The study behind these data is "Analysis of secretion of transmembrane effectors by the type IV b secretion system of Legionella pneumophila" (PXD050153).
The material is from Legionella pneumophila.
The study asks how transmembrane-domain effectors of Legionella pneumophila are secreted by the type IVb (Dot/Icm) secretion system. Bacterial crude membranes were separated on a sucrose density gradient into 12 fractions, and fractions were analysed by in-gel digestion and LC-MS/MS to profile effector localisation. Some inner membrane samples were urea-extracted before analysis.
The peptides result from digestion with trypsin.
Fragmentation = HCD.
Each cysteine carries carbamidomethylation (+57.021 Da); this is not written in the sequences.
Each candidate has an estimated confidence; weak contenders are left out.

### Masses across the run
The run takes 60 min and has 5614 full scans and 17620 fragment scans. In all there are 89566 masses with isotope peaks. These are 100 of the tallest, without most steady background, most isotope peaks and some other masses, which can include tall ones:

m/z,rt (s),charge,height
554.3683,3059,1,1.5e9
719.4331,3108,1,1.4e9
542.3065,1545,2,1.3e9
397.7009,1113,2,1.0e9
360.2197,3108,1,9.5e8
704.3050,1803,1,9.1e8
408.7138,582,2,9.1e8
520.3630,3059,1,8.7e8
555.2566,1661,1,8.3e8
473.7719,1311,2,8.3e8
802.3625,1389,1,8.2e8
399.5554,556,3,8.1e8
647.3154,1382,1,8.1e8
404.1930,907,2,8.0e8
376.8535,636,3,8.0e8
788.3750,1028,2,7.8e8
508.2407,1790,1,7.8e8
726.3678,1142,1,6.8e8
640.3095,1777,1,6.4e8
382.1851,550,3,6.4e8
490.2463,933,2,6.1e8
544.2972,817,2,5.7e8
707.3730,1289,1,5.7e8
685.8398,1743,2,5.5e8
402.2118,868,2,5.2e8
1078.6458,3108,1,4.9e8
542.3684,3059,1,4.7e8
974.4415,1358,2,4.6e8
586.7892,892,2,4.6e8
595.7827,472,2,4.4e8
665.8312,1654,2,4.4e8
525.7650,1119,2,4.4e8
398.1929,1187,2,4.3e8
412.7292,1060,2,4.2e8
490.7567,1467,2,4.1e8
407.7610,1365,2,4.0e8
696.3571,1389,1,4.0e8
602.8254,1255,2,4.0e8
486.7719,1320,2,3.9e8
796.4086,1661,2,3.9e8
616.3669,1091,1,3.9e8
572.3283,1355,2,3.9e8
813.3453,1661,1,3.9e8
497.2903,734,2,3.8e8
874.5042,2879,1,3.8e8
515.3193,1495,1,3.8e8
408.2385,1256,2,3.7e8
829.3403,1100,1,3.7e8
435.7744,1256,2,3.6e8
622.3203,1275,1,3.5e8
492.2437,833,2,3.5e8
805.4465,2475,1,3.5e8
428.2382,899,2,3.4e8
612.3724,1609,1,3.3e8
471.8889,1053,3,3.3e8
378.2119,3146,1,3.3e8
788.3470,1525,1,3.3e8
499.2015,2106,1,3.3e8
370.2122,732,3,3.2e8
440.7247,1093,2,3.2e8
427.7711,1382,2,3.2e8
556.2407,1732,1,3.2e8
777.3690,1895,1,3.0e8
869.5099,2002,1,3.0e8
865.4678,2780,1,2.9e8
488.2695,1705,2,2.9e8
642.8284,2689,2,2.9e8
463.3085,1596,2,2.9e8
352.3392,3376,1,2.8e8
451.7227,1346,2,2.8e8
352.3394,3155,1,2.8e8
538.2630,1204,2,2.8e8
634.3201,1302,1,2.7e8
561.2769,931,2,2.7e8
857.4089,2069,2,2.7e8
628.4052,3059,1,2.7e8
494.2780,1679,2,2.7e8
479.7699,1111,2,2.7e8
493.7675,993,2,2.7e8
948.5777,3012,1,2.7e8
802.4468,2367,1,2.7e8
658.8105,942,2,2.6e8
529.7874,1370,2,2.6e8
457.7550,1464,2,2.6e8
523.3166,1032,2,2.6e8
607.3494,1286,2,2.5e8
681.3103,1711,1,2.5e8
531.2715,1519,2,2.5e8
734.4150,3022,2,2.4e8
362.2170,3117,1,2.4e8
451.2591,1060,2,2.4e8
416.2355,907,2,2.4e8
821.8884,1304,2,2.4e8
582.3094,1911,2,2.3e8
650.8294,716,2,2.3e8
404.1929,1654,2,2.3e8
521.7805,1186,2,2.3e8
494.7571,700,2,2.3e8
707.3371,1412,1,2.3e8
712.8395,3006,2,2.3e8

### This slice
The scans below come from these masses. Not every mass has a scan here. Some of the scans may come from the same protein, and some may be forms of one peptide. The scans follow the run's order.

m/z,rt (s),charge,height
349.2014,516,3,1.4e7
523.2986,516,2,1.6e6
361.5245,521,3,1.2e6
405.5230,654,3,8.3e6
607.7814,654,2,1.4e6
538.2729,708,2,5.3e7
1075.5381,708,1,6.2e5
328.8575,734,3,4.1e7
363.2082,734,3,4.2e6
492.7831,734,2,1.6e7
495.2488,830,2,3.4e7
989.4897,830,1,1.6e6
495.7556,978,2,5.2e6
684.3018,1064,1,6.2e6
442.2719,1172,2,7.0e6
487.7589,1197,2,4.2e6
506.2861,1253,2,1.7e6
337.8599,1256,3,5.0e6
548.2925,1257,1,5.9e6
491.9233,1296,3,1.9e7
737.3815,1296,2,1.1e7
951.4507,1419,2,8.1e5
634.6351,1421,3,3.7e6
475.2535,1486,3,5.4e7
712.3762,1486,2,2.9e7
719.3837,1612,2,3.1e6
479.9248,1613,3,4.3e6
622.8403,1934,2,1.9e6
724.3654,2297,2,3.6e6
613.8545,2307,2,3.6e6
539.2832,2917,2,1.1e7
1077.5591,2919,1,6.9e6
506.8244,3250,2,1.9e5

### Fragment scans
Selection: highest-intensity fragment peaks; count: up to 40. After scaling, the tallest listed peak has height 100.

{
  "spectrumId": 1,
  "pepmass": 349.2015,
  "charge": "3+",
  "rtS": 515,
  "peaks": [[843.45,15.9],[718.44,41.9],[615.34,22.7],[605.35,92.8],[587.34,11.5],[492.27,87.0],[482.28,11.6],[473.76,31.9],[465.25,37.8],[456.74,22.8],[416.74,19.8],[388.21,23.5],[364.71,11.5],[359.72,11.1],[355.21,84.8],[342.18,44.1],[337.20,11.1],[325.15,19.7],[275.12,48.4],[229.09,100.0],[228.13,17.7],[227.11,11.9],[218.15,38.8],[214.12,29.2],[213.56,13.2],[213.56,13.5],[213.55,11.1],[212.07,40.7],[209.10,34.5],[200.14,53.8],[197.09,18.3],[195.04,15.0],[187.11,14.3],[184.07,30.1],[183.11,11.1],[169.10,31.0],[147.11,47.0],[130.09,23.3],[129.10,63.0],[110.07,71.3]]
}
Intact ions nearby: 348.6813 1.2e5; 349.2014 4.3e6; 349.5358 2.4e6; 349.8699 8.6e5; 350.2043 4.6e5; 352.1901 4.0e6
Interpretation: VNNLLHHAK (99%)
Peak annotations: y(1) at 147.11 | y(2) at 218.15 | y(3) at 355.21 | y(4) at 492.27 | y(5) at 605.35 | y(6) at 718.44 | y(6)^2+ at 359.72 | y(7)^2+ at 416.74 | y(8)^2+ at 473.76 | b(2) at 214.12 | y(1)-H2O at 129.10 | y(1)-NH3 at 130.09 | y(2)-H2O at 200.14 | y(3)-H2O at 337.20 | y(8)-NH3^2+ at 465.25 | b(2)-NH3 at 197.09 | int(HA) at 209.10 | int(NL) at 228.13 | int(NN) at 229.09 | int(HH) at 275.12 | int(NNL) at 342.18 | int(LHH) at 388.21 | H immonium at 110.07

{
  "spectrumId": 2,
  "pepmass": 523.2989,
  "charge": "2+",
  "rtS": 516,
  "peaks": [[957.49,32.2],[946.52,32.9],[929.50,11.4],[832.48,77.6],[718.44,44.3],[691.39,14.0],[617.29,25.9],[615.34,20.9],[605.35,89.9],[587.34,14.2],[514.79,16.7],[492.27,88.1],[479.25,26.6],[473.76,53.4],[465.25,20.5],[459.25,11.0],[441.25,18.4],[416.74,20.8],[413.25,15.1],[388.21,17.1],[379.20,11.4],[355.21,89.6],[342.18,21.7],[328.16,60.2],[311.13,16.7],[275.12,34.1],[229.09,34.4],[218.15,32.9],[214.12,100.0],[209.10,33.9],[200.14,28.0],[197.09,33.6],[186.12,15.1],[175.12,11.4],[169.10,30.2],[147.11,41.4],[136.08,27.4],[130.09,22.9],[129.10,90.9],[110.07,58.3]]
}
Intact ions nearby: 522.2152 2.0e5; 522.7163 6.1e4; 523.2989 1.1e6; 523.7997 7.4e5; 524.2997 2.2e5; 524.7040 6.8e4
Same neutral mass as scan 1, in a different charge state and at about the same time. Shared peaks include scan 1's y(1), y(2), y(3), y(4), y(5), y(6), y(7)^2+ and y(8)^2+.
Interpretation: VNNLLHHAK (99%)
Peak annotations: y(1) at 147.11 | y(2) at 218.15 | y(3) at 355.21 | y(4) at 492.27 | y(5) at 605.35 | y(6) at 718.44 | y(7) at 832.48 | y(7)^2+ at 416.74 | y(8) at 946.52 | y(8)^2+ at 473.76 | b(2) at 214.12 | b(3) at 328.16 | b(4) at 441.25 | b(6) at 691.39 | y(1)-H2O at 129.10 | y(1)-NH3 at 130.09 | y(2)-H2O at 200.14 | y(8)-NH3 at 929.50 | y(8)-NH3^2+ at 465.25 | b(2)-NH3 at 197.09 | b(3)-NH3 at 311.13 | a(2) at 186.12 | a(4) at 413.25 | parent-NH3^2+ at 514.79 | int(HA) at 209.10 | int(NN) at 229.09 | int(HH) at 275.12 | int(NNL) at 342.18 | int(LHH) at 388.21 | int(LHHA) at 459.25 | H immonium at 110.07

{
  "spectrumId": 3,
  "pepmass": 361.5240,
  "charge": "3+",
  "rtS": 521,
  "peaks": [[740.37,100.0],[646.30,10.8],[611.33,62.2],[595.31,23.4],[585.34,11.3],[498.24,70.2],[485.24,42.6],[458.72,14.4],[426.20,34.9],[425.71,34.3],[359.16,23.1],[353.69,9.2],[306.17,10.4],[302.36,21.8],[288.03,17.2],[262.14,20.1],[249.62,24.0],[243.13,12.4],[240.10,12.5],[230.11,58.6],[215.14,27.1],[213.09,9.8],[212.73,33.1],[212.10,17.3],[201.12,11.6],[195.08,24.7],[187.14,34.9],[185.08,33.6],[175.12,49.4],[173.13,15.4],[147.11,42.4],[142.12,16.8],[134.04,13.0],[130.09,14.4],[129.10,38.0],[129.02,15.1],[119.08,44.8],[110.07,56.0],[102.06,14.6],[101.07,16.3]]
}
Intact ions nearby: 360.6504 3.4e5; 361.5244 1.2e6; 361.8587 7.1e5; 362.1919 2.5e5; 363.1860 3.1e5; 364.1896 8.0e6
Interpretation: ITQELHGER (99%)
Peak annotations: y(1) at 175.12 | y(4) at 498.24 | y(4)^2+ at 249.62 | y(5) at 611.33 | y(5)^2+ at 306.17 | y(6) at 740.37 | y(8)^2+ at 485.24 | b(2) at 215.14 | y(7)-H2O^2+ at 425.71 | y(7)-NH3^2+ at 426.20 | a(2) at 187.14 | int(TQ-H2O) at 212.10 | int(TQ) at 230.11 | int(EL) at 243.13 | int(TQE) at 359.16 | Q immonium at 101.07 | E immonium at 102.06 | H immonium at 110.07

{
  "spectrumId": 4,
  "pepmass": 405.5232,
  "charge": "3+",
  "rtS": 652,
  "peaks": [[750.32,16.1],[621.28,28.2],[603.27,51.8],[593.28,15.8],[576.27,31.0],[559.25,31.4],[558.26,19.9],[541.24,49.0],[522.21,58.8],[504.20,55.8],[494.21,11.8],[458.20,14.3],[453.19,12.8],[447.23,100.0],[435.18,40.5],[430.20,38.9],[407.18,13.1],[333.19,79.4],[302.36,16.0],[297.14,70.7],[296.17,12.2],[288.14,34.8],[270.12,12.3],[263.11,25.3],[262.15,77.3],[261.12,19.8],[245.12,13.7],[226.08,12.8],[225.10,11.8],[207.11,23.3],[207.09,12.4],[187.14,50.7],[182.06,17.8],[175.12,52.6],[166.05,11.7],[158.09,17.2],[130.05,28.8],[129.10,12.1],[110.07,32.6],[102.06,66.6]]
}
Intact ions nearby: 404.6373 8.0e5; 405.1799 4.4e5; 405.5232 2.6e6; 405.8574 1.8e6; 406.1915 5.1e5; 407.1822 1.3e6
Interpretation: EWHSVENASR (99%)
Peak annotations: y(1) at 175.12 | y(2) at 262.15 | y(3) at 333.19 | y(4) at 447.23 | y(5) at 576.27 | b(3) at 453.19 | y(1)-NH3 at 158.09 | y(2)-NH3 at 245.12 | y(4)-NH3 at 430.20 | y(5)-H2O at 558.26 | y(5)-NH3 at 559.25 | b(3)-H2O at 435.18 | b(4)-H2O at 522.21 | b(5)-H2O at 621.28 | b(6)-H2O at 750.32 | a(1) at 102.06 | int(HS) at 225.10 | H immonium at 110.07

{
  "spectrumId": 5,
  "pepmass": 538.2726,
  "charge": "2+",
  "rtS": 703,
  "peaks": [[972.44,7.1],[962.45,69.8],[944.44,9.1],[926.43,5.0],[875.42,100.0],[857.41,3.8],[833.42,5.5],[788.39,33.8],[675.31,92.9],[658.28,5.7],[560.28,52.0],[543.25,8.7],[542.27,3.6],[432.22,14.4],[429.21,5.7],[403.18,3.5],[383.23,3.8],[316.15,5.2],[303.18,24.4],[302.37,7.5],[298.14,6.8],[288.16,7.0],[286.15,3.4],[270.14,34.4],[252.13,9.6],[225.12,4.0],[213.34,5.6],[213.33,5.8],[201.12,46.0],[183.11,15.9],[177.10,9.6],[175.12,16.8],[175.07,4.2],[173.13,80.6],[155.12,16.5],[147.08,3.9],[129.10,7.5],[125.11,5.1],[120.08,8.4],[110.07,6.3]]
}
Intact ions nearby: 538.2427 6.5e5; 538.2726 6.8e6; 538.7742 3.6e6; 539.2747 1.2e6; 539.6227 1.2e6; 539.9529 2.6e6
Interpretation: LSSLDQEQR (99%)
Peak annotations: y(1) at 175.12 | y(2) at 303.18 | y(3) at 432.22 | y(4) at 560.28 | y(5) at 675.31 | y(6) at 788.39 | y(7) at 875.42 | y(8) at 962.45 | b(2) at 201.12 | b(3) at 288.16 | y(2)-NH3 at 286.15 | y(4)-H2O at 542.27 | y(4)-NH3 at 543.25 | y(5)-NH3 at 658.28 | y(7)-H2O at 857.41 | y(7)-H2O^2+ at 429.21 | y(8)-H2O at 944.44 | b(2)-H2O at 183.11 | b(3)-H2O at 270.14 | b(4)-H2O at 383.23 | a(2) at 173.13 | int(SS-CO) at 147.08 | int(SS) at 175.07 | int(SLD-H2O) at 298.14 | int(SLD) at 316.15 | int(SSLD) at 403.18

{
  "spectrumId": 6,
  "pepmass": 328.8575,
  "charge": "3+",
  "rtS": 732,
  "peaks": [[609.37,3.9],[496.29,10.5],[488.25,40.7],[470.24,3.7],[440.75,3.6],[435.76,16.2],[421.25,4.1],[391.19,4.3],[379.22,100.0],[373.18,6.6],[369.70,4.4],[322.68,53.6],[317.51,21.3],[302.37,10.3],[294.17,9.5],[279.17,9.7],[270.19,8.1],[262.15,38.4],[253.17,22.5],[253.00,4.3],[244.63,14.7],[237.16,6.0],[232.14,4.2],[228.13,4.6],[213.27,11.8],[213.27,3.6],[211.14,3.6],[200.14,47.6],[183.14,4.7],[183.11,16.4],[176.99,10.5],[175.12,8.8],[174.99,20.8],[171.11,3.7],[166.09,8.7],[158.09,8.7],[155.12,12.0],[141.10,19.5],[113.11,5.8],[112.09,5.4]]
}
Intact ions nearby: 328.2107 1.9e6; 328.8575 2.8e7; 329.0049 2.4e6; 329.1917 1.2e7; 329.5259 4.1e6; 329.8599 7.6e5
Interpretation: NLLRPESR (99%)
Peak annotations: y(1) at 175.12 | y(2) at 262.15 | y(3) at 391.19 | y(4) at 488.25 | y(4)^2+ at 244.63 | y(5)^2+ at 322.68 | y(6)^2+ at 379.22 | y(7)^2+ at 435.76 | b(2) at 228.13 | y(1)-NH3 at 158.09 | y(3)-H2O at 373.18 | y(4)-H2O at 470.24 | a(2) at 200.14 | int(LR) at 270.19 | int(LRPE) at 496.29 | R-NH3 immonium at 112.09

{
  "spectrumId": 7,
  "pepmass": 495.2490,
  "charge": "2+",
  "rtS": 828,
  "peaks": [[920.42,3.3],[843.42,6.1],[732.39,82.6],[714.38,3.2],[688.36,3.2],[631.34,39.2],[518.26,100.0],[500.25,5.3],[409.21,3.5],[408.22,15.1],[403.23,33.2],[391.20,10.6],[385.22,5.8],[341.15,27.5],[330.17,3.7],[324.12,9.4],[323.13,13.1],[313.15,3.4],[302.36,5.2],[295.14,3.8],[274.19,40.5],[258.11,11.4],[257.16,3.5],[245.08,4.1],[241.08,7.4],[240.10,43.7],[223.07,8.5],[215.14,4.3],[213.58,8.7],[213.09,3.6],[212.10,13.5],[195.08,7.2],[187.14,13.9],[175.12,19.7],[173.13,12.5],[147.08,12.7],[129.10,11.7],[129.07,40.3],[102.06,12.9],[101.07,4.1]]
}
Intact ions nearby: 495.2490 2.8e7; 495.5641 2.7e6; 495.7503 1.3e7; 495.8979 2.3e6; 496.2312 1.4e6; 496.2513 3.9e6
Interpretation: EQTLDEVR (99%)
Peak annotations: y(1) at 175.12 | y(2) at 274.19 | y(3) at 403.23 | y(4) at 518.26 | y(5) at 631.34 | y(6) at 732.39 | b(2) at 258.11 | y(2)-NH3 at 257.16 | y(3)-H2O at 385.22 | y(4)-H2O at 500.25 | y(6)-H2O at 714.38 | y(7)-NH3 at 843.42 | b(2)-H2O at 240.10 | b(2)-NH3 at 241.08 | b(3)-H2O at 341.15 | a(1) at 102.06 | int(TL-CO) at 187.14 | int(TL) at 215.14 | int(DE) at 245.08 | int(TLD) at 330.17 | Q immonium at 101.07

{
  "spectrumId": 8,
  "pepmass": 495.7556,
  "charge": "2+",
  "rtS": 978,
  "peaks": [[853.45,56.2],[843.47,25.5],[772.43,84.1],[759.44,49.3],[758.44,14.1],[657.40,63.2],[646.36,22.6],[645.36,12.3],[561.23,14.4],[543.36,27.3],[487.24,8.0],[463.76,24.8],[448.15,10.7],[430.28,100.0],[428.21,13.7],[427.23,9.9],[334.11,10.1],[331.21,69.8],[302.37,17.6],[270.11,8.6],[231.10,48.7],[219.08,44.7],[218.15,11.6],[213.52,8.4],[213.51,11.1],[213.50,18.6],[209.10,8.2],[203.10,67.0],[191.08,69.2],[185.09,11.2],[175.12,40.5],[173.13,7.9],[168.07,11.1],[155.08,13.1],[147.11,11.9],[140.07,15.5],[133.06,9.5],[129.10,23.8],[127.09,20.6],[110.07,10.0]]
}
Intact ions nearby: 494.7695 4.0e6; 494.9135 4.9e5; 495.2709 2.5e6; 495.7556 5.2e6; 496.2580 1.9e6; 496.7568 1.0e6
Interpretation: M[Oxidation]ADNIVGVR (99%)
Peak annotations: y(1) at 175.12 | y(3) at 331.21 | y(4) at 430.28 | y(5) at 543.36 | y(6) at 657.40 | y(7) at 772.43 | y(8) at 843.47 | b(2) at 219.08 | b(3) at 334.11 | b(4) at 448.15 | b(5) at 561.23 | b(2)-CH4SO at 155.08 | b(3)-CH4SO at 270.11 | a(2) at 191.08 | parent-CH4SO^2+ at 463.76 | parent-NH3^2+ at 487.24

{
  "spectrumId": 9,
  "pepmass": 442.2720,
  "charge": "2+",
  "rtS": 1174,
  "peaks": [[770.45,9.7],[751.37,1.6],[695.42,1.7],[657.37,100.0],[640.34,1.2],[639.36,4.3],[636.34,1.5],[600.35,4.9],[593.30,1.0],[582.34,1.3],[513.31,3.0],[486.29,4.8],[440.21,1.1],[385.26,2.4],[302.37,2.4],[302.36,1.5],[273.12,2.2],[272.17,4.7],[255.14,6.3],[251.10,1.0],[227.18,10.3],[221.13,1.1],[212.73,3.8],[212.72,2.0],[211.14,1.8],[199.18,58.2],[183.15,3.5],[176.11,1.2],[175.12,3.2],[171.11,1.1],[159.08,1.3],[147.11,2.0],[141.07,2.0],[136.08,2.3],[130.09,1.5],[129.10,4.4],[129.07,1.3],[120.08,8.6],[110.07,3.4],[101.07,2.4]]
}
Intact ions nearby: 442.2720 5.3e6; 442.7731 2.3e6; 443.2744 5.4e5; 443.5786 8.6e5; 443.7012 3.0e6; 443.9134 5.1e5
Interpretation: LIGSQLPR (99%)
Peak annotations: y(1) at 175.12 | y(2) at 272.17 | y(3) at 385.26 | y(4) at 513.31 | y(5) at 600.35 | y(6) at 657.37 | y(7) at 770.45 | b(2) at 227.18 | y(2)-NH3 at 255.14 | y(5)-H2O at 582.34 | y(6)-H2O at 639.36 | y(6)-NH3 at 640.34 | a(2) at 199.18 | int(IG) at 171.11 | int(LP-CO) at 183.15 | int(LP) at 211.14 | int(GSQ) at 273.12 | Q immonium at 101.07

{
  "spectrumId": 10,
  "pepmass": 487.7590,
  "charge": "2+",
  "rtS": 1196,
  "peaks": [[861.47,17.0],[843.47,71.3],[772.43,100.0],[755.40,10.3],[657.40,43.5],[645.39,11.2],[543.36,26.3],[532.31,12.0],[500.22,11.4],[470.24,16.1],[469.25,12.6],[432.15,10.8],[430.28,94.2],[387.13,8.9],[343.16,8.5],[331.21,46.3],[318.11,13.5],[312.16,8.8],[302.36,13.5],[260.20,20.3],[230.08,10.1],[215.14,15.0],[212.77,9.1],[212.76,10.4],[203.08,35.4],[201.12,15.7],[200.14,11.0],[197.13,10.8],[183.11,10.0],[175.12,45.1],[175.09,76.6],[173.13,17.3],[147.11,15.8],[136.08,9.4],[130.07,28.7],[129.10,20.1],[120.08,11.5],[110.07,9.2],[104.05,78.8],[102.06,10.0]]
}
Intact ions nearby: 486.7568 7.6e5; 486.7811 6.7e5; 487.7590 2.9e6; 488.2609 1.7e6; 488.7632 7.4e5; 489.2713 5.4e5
Against scan 8, this peptide measures about 15.99 Da lighter. The peaks in common include scan 8's y(1), y(3), y(4), y(5), y(6), y(7) and y(8). Moved by the same mass: that scan's b(2) to 203.08, b(3) to 318.11, b(4) to 432.15.
Interpretation: MADNIVGVR (99%)
Peak annotations: y(1) at 175.12 | y(3) at 331.21 | y(4) at 430.28 | y(5) at 543.36 | y(6) at 657.40 | y(7) at 772.43 | y(8) at 843.47 | b(2) at 203.08 | b(3) at 318.11 | b(4) at 432.15 | y(7)-NH3 at 755.40 | a(2) at 175.09 | int(DN) at 230.08 | int(DNI) at 343.16 | M immonium at 104.05

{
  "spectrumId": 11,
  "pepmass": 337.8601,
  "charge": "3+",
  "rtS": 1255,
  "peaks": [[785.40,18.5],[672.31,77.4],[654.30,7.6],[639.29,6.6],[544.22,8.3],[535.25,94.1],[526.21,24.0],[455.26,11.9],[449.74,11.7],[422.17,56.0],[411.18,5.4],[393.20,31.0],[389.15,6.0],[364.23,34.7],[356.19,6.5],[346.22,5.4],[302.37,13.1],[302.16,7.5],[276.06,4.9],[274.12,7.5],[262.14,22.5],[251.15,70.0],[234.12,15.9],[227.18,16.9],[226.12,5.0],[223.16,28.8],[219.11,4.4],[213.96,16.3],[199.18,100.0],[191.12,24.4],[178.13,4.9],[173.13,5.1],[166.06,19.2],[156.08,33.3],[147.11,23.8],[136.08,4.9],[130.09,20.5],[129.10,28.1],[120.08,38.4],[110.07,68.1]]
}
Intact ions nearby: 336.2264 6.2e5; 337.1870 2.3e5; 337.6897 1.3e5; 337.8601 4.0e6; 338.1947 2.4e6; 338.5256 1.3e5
Interpretation: IILHLCDK (99%)
Peak annotations: y(1) at 147.11 | y(2) at 262.14 | y(3) at 422.17 | y(4) at 535.25 | y(5) at 672.31 | y(6) at 785.40 | y(6)^2+ at 393.20 | y(7)^2+ at 449.74 | b(2) at 227.18 | y(1)-H2O at 129.10 | y(1)-NH3 at 130.09 | y(5)-H2O at 654.30 | a(2) at 199.18 | int(LH-CO) at 223.16 | int(LH) at 251.15 | int(LC) at 274.12 | int(CD) at 276.06 | int(ILH) at 364.23 | int(LCD) at 389.15 | int(HLC) at 411.18 | int(HLCD) at 526.21 | H immonium at 110.07

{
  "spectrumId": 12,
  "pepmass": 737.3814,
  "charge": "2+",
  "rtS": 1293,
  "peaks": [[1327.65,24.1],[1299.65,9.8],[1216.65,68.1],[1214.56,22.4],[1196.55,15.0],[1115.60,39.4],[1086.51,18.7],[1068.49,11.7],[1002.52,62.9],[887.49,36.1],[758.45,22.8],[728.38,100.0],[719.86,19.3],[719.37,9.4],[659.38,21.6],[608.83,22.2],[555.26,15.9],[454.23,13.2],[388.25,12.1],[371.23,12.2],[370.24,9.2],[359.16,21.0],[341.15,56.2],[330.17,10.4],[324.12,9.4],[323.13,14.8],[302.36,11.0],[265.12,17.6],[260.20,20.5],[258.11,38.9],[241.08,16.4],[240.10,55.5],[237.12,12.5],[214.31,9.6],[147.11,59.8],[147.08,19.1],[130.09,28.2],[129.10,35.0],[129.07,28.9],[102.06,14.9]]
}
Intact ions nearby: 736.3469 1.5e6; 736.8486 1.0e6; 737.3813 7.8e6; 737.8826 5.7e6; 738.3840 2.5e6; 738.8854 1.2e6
Relative to scan 7, the neutral mass is about 484.26 Da heavier. Recurring here: scan 7's b(2). Shifted by that mass: scan 7's y(1) to 659.38 (y(5) here), y(2) to 758.45 (y(6) here), y(3) to 887.49 (y(7) here), y(4) to 1002.52 (y(8) here), y(5) to 1115.60 (y(9) here).
Interpretation: EQTLDEVRDQIK (99%)
Peak annotations: y(1) at 147.11 | y(2) at 260.20 | y(3) at 388.25 | y(5) at 659.38 | y(6) at 758.45 | y(7) at 887.49 | y(8) at 1002.52 | y(9) at 1115.60 | y(10) at 1216.65 | y(10)^2+ at 608.83 | b(2) at 258.11 | b(3) at 359.16 | b(9) at 1086.51 | b(10) at 1214.56 | b(11) at 1327.65 | y(1)-H2O at 129.10 | y(1)-NH3 at 130.09 | y(3)-H2O at 370.24 | y(3)-NH3 at 371.23 | b(2)-H2O at 240.10 | b(2)-NH3 at 241.08 | b(3)-H2O at 341.15 | b(4)-H2O at 454.23 | b(9)-H2O at 1068.49 | b(10)-H2O at 1196.55 | a(1) at 102.06 | a(11) at 1299.65 | parent-H2O^2+ at 728.38 | int(TLD) at 330.17

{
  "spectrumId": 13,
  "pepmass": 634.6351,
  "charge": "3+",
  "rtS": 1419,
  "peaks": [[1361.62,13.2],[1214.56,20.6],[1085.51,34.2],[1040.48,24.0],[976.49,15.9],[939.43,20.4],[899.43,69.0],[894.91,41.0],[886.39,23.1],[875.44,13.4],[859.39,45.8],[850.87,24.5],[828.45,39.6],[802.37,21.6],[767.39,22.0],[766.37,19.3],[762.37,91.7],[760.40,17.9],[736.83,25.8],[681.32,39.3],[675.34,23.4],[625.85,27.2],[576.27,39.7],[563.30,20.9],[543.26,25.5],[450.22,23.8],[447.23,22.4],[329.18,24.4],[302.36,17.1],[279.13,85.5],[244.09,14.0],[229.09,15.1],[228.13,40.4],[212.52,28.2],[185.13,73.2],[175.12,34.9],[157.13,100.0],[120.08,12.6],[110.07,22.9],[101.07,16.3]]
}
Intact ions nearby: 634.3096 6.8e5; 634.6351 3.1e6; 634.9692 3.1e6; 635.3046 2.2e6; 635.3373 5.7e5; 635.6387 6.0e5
Compared with scan 4, the neutral mass is about 687.34 Da heavier. Recurring here: that scan's y(1), y(4) and y(5).
Interpretation: IANNQFEWHSVENASR (99%)
Peak annotations: y(1) at 175.12 | y(4) at 447.23 | y(5) at 576.27 | y(6) at 675.34 | y(7) at 762.37 | y(8) at 899.43 | y(8)^2+ at 450.22 | y(9) at 1085.51 | y(9)^2+ at 543.26 | y(10) at 1214.56 | y(11) at 1361.62 | y(11)^2+ at 681.32 | y(13)^2+ at 802.37 | y(14)^2+ at 859.39 | y(15)^2+ at 894.91 | b(2) at 185.13 | y(12)-NH3^2+ at 736.83 | y(14)-NH3^2+ at 850.87 | y(15)-NH3^2+ at 886.39 | a(2) at 157.13 | int(NN) at 229.09 | int(EN) at 244.09 | Q immonium at 101.07 | H immonium at 110.07 | F immonium at 120.08

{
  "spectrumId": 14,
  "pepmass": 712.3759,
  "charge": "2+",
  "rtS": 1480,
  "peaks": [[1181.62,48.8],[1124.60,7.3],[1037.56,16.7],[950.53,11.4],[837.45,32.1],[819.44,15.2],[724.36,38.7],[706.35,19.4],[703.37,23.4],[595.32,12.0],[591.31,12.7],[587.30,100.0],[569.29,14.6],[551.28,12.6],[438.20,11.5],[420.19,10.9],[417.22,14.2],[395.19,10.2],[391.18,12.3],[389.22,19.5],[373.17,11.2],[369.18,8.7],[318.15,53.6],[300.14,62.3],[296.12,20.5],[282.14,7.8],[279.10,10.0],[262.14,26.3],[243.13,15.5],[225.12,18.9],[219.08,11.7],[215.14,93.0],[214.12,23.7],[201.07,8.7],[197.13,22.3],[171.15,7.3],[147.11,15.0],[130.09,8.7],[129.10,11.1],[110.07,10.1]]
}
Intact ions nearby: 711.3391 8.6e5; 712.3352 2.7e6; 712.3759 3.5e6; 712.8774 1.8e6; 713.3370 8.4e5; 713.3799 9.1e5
Interpretation: EIGSSLLHPVEDK (99%)
Peak annotations: y(1) at 147.11 | y(2) at 262.14 | y(3) at 391.18 | y(6) at 724.36 | y(8) at 950.53 | y(9) at 1037.56 | y(10) at 1124.60 | y(11) at 1181.62 | y(11)^2+ at 591.31 | b(2) at 243.13 | b(6) at 587.30 | b(8) at 837.45 | y(1)-H2O at 129.10 | y(1)-NH3 at 130.09 | y(3)-H2O at 373.17 | y(6)-H2O at 706.35 | b(2)-H2O at 225.12 | b(3)-H2O at 282.14 | b(4)-H2O at 369.18 | b(6)-H2O at 569.29 | b(8)-H2O at 819.44 | a(2) at 215.14 | parent-H2O^2+ at 703.37 | int(PV) at 197.13 | H immonium at 110.07

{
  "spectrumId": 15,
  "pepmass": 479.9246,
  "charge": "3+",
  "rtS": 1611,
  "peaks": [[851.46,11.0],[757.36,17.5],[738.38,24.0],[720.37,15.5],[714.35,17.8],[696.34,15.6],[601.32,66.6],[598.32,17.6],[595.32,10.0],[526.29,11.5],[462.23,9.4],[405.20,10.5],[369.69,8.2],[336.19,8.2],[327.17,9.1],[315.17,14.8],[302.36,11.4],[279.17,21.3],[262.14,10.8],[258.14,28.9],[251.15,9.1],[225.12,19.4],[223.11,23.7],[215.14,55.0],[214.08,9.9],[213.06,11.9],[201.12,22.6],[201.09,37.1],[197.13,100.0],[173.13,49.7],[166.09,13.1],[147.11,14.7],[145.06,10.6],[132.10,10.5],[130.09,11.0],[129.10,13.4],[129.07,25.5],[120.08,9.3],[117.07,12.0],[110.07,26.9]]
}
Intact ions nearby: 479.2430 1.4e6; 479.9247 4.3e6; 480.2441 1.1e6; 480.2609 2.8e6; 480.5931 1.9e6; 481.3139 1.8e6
Compared with scan 14, this peptide measures about 14.01 Da heavier. Shared peaks include scan 14's y(1) and y(2). Moved by the same mass, divided by the ion's charge: that scan's y(3) to 405.20, y(6) to 738.38, y(11)^2+ to 598.32.
Interpretation: EIGSSLLHPVE[Methyl]DK (85%)
Peak annotations: y(1) at 147.11 | y(2) at 262.14 | y(3) at 405.20 | y(5) at 601.32 | y(6) at 738.38 | y(6)^2+ at 369.69 | y(7) at 851.46 | y(9)^2+ at 526.29 | y(11)^2+ at 598.32 | y(1)-H2O at 129.10 | y(1)-NH3 at 130.09 | y(6)-H2O at 720.37 | b(2)-H2O at 225.12 | a(2) at 215.14 | int(IGS) at 258.14 | H immonium at 110.07

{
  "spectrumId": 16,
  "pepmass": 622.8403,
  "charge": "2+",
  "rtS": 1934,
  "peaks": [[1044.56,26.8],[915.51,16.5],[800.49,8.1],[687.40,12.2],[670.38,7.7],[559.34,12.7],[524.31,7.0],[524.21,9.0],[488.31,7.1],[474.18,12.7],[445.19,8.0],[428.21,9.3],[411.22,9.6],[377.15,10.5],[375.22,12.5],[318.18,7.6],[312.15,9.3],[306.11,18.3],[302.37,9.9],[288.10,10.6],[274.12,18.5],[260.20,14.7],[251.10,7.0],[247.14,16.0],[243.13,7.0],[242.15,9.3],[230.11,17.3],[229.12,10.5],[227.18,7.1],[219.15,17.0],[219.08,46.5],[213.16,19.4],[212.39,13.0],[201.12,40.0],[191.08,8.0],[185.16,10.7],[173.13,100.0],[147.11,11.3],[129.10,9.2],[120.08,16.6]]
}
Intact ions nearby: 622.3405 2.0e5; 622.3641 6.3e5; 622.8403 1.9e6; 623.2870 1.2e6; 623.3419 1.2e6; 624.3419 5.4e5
Interpretation: SLEDIQAIDIK (99%)
Peak annotations: y(1) at 147.11 | y(2) at 260.20 | y(3) at 375.22 | y(4) at 488.31 | y(5) at 559.34 | y(6) at 687.40 | y(7) at 800.49 | y(8) at 915.51 | y(9) at 1044.56 | b(2) at 201.12 | b(4) at 445.19 | y(1)-H2O at 129.10 | y(6)-NH3 at 670.38 | b(3)-H2O at 312.15 | a(2) at 173.13 | int(DI) at 229.12 | int(IQ) at 242.15 | int(LE) at 243.13 | int(DIQA) at 428.21

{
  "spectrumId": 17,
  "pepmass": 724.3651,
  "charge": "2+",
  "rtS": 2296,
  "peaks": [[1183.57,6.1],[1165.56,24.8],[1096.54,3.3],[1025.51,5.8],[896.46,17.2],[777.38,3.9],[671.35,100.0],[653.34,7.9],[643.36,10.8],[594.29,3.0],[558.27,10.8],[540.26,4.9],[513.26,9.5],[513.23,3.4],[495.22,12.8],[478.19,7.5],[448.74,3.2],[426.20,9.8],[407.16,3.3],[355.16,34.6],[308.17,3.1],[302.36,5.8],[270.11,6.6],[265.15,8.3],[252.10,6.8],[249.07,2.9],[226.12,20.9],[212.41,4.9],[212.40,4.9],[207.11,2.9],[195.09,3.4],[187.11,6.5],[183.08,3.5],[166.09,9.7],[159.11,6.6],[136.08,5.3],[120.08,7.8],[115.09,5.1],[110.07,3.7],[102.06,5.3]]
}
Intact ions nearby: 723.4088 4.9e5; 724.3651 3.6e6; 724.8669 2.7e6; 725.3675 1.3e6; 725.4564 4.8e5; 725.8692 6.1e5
Interpretation: HGISYLPQEASVF (99%)
Peak annotations: y(1) at 166.09 | y(2) at 265.15 | y(7) at 777.38 | b(2) at 195.09 | b(3) at 308.17 | b(5) at 558.27 | b(6) at 671.35 | b(8) at 896.46 | b(8)^2+ at 448.74 | b(9) at 1025.51 | b(9)^2+ at 513.26 | b(10) at 1096.54 | b(11) at 1183.57 | b(5)-H2O at 540.26 | b(6)-H2O at 653.34 | b(11)-H2O at 1165.56 | a(6) at 643.36 | int(SV-CO) at 159.11 | int(SV) at 187.11 | int(PQ) at 226.12 | int(PQE) at 355.16 | int(PQEA) at 426.20 | int(PQEAS) at 513.23 | E immonium at 102.06 | H immonium at 110.07 | F immonium at 120.08 | Y immonium at 136.08

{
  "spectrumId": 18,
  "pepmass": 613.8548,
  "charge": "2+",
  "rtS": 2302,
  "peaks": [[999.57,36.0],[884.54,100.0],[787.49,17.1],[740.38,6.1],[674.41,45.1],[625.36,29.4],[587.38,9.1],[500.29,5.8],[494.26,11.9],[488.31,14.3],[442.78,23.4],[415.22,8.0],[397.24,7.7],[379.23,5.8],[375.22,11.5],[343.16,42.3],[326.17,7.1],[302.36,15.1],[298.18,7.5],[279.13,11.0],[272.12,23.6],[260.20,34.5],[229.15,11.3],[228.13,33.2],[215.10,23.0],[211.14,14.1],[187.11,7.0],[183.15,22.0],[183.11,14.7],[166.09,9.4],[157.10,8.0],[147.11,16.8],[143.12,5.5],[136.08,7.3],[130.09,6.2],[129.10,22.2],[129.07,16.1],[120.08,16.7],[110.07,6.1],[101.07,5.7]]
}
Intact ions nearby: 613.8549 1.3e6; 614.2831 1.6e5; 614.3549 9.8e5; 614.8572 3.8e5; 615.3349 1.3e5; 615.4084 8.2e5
Interpretation: AGVDPISVIDIK (99%)
Peak annotations: y(1) at 147.11 | y(2) at 260.20 | y(3) at 375.22 | y(4) at 488.31 | y(5) at 587.38 | y(6) at 674.41 | y(7) at 787.49 | y(8) at 884.54 | y(8)^2+ at 442.78 | y(9) at 999.57 | y(9)^2+ at 500.29 | b(2) at 129.07 | b(3) at 228.13 | b(4) at 343.16 | y(1)-H2O at 129.10 | y(1)-NH3 at 130.09 | a(2) at 101.07 | int(GV) at 157.10 | int(PI-CO) at 183.15 | int(SV) at 187.11 | int(PI) at 211.14 | int(VD) at 215.10 | int(GVD) at 272.12 | int(PIS) at 298.18 | int(DPI) at 326.17 | int(PISV) at 397.24 | int(SVID) at 415.22 | int(PISVID) at 625.36

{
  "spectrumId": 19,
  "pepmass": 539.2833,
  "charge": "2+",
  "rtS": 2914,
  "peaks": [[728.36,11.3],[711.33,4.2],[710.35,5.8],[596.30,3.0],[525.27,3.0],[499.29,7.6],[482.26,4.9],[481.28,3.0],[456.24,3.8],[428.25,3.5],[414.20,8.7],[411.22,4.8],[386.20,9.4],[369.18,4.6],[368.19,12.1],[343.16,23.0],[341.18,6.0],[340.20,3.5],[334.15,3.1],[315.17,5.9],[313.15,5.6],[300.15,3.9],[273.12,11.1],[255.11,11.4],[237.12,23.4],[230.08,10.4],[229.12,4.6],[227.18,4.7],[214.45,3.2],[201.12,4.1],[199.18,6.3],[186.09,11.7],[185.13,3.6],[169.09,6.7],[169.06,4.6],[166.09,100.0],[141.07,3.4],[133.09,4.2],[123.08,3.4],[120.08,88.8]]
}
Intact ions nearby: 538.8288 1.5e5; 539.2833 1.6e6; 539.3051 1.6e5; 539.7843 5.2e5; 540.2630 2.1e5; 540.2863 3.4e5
Interpretation: ANSLINDLAF (99%)
Peak annotations: y(1) at 166.09 | y(2) at 237.12 | b(2) at 186.09 | b(3) at 273.12 | b(4) at 386.20 | b(5) at 499.29 | b(7) at 728.36 | b(2)-NH3 at 169.06 | b(3)-H2O at 255.11 | b(4)-H2O at 368.19 | b(4)-NH3 at 369.18 | b(5)-H2O at 481.28 | b(5)-NH3 at 482.26 | b(6)-NH3 at 596.30 | b(7)-H2O at 710.35 | b(7)-NH3 at 711.33 | int(LA) at 185.13 | int(LI-CO) at 199.18 | int(SL) at 201.12 | int(LI) at 227.18 | int(DL) at 229.12 | int(ND) at 230.08 | int(DLA) at 300.15 | int(NSL) at 315.17 | int(IND) at 343.16 | int(NDLA) at 414.20 | int(NSLI) at 428.25 | int(LIND) at 456.24 | F immonium at 120.08

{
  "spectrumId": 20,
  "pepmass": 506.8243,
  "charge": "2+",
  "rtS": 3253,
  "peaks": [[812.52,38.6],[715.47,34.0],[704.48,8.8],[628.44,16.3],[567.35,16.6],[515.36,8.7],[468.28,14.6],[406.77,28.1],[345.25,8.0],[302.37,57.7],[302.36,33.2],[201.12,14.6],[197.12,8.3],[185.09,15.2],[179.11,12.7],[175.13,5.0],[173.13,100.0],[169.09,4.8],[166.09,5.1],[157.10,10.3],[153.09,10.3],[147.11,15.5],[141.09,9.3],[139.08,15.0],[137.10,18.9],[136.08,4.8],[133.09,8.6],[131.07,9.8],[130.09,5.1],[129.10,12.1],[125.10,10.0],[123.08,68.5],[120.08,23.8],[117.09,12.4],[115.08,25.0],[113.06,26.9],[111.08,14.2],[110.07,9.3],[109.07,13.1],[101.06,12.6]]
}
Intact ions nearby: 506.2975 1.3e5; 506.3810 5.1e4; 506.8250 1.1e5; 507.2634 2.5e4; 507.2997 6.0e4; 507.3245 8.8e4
Interpretation: not identified

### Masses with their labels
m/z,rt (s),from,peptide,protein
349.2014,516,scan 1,VNNLLHHAK,Periplasmic chaperone PpiD (A0AAN5PJ34)
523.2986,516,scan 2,VNNLLHHAK,Periplasmic chaperone PpiD (A0AAN5PJ34)
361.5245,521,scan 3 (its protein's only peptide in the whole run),ITQELHGER,TerC family protein (A0AAN5T174) (rests on one peptide)
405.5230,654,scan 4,EWHSVENASR,Periplasmic chaperone PpiD (A0AAN5PJ34)
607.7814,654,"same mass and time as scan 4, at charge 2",EWHSVENASR,Periplasmic chaperone PpiD (A0AAN5PJ34)
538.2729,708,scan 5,LSSLDQEQR,Periplasmic chaperone PpiD (A0AAN5PJ34)
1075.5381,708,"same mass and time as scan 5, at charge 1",LSSLDQEQR,Periplasmic chaperone PpiD (A0AAN5PJ34)
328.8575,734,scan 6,NLLRPESR,Periplasmic chaperone PpiD (A0AAN5PJ34)
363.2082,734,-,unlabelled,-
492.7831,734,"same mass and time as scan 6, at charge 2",NLLRPESR,Periplasmic chaperone PpiD (A0AAN5PJ34)
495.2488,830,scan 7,EQTLDEVR,Periplasmic chaperone PpiD (A0AAN5PJ34)
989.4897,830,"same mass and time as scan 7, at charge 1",EQTLDEVR,Periplasmic chaperone PpiD (A0AAN5PJ34)
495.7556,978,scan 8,M[Oxidation]ADNIVGVR,Peptide MFS transporter (A0AAP3HDJ3)
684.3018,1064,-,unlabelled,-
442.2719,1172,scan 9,LIGSQLPR,Peptide MFS transporter (A0AAP3HDJ3)
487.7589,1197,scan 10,MADNIVGVR,Peptide MFS transporter (A0AAP3HDJ3)
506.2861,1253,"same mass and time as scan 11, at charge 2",IILHLCDK,lptB
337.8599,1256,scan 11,IILHLCDK,lptB
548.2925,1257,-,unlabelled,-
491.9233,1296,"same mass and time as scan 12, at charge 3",EQTLDEVRDQIK,Periplasmic chaperone PpiD (A0AAN5PJ34)
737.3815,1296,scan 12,EQTLDEVRDQIK,Periplasmic chaperone PpiD (A0AAN5PJ34)
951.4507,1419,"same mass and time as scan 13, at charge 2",IANNQFEWHSVENASR,Periplasmic chaperone PpiD (A0AAN5PJ34)
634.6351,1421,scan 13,IANNQFEWHSVENASR,Periplasmic chaperone PpiD (A0AAN5PJ34)
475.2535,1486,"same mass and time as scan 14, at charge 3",EIGSSLLHPVEDK,Periplasmic chaperone PpiD (A0AAN5PJ34)
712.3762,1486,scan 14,EIGSSLLHPVEDK,Periplasmic chaperone PpiD (A0AAN5PJ34)
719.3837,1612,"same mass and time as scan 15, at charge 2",EIGSSLLHPVE[Methyl]DK,Periplasmic chaperone PpiD (A0AAN5PJ34)
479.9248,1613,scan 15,EIGSSLLHPVE[Methyl]DK,Periplasmic chaperone PpiD (A0AAN5PJ34)
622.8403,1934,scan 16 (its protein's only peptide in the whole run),SLEDIQAIDIK,rsfS (rests on one peptide)
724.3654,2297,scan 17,HGISYLPQEASVF,lptB
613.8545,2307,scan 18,AGVDPISVIDIK,lptB
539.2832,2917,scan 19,ANSLINDLAF,Periplasmic chaperone PpiD (A0AAN5PJ34)
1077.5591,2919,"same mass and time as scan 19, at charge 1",ANSLINDLAF,Periplasmic chaperone PpiD (A0AAN5PJ34)
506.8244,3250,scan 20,unlabelled,-

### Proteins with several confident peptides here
- Scans 1, 2, 4, 5, 6, 7, 12, 13, 14, 15 and 19: 9 peptides of Periplasmic chaperone PpiD (JBJ86_07665, A0AAN5PJ34). These scans cover residues 481-492, 506-518, 524-539, 544-561, 584-592 and 612-620 of its 624 residues.
- Scans 8, 9 and 10: 2 peptides of Peptide MFS transporter (O6C86_09620, A0AAP3HDJ3). These scans cover residues 84-92 and 341-348 of its 502 residues.
- Scans 11, 17 and 18: 3 peptides of Lipopolysaccharide export system ATP-binding protein LptB (lptB, A0A2S6F1Q8). These scans cover residues 78-90, 166-177 and 179-186 of its 241 residues.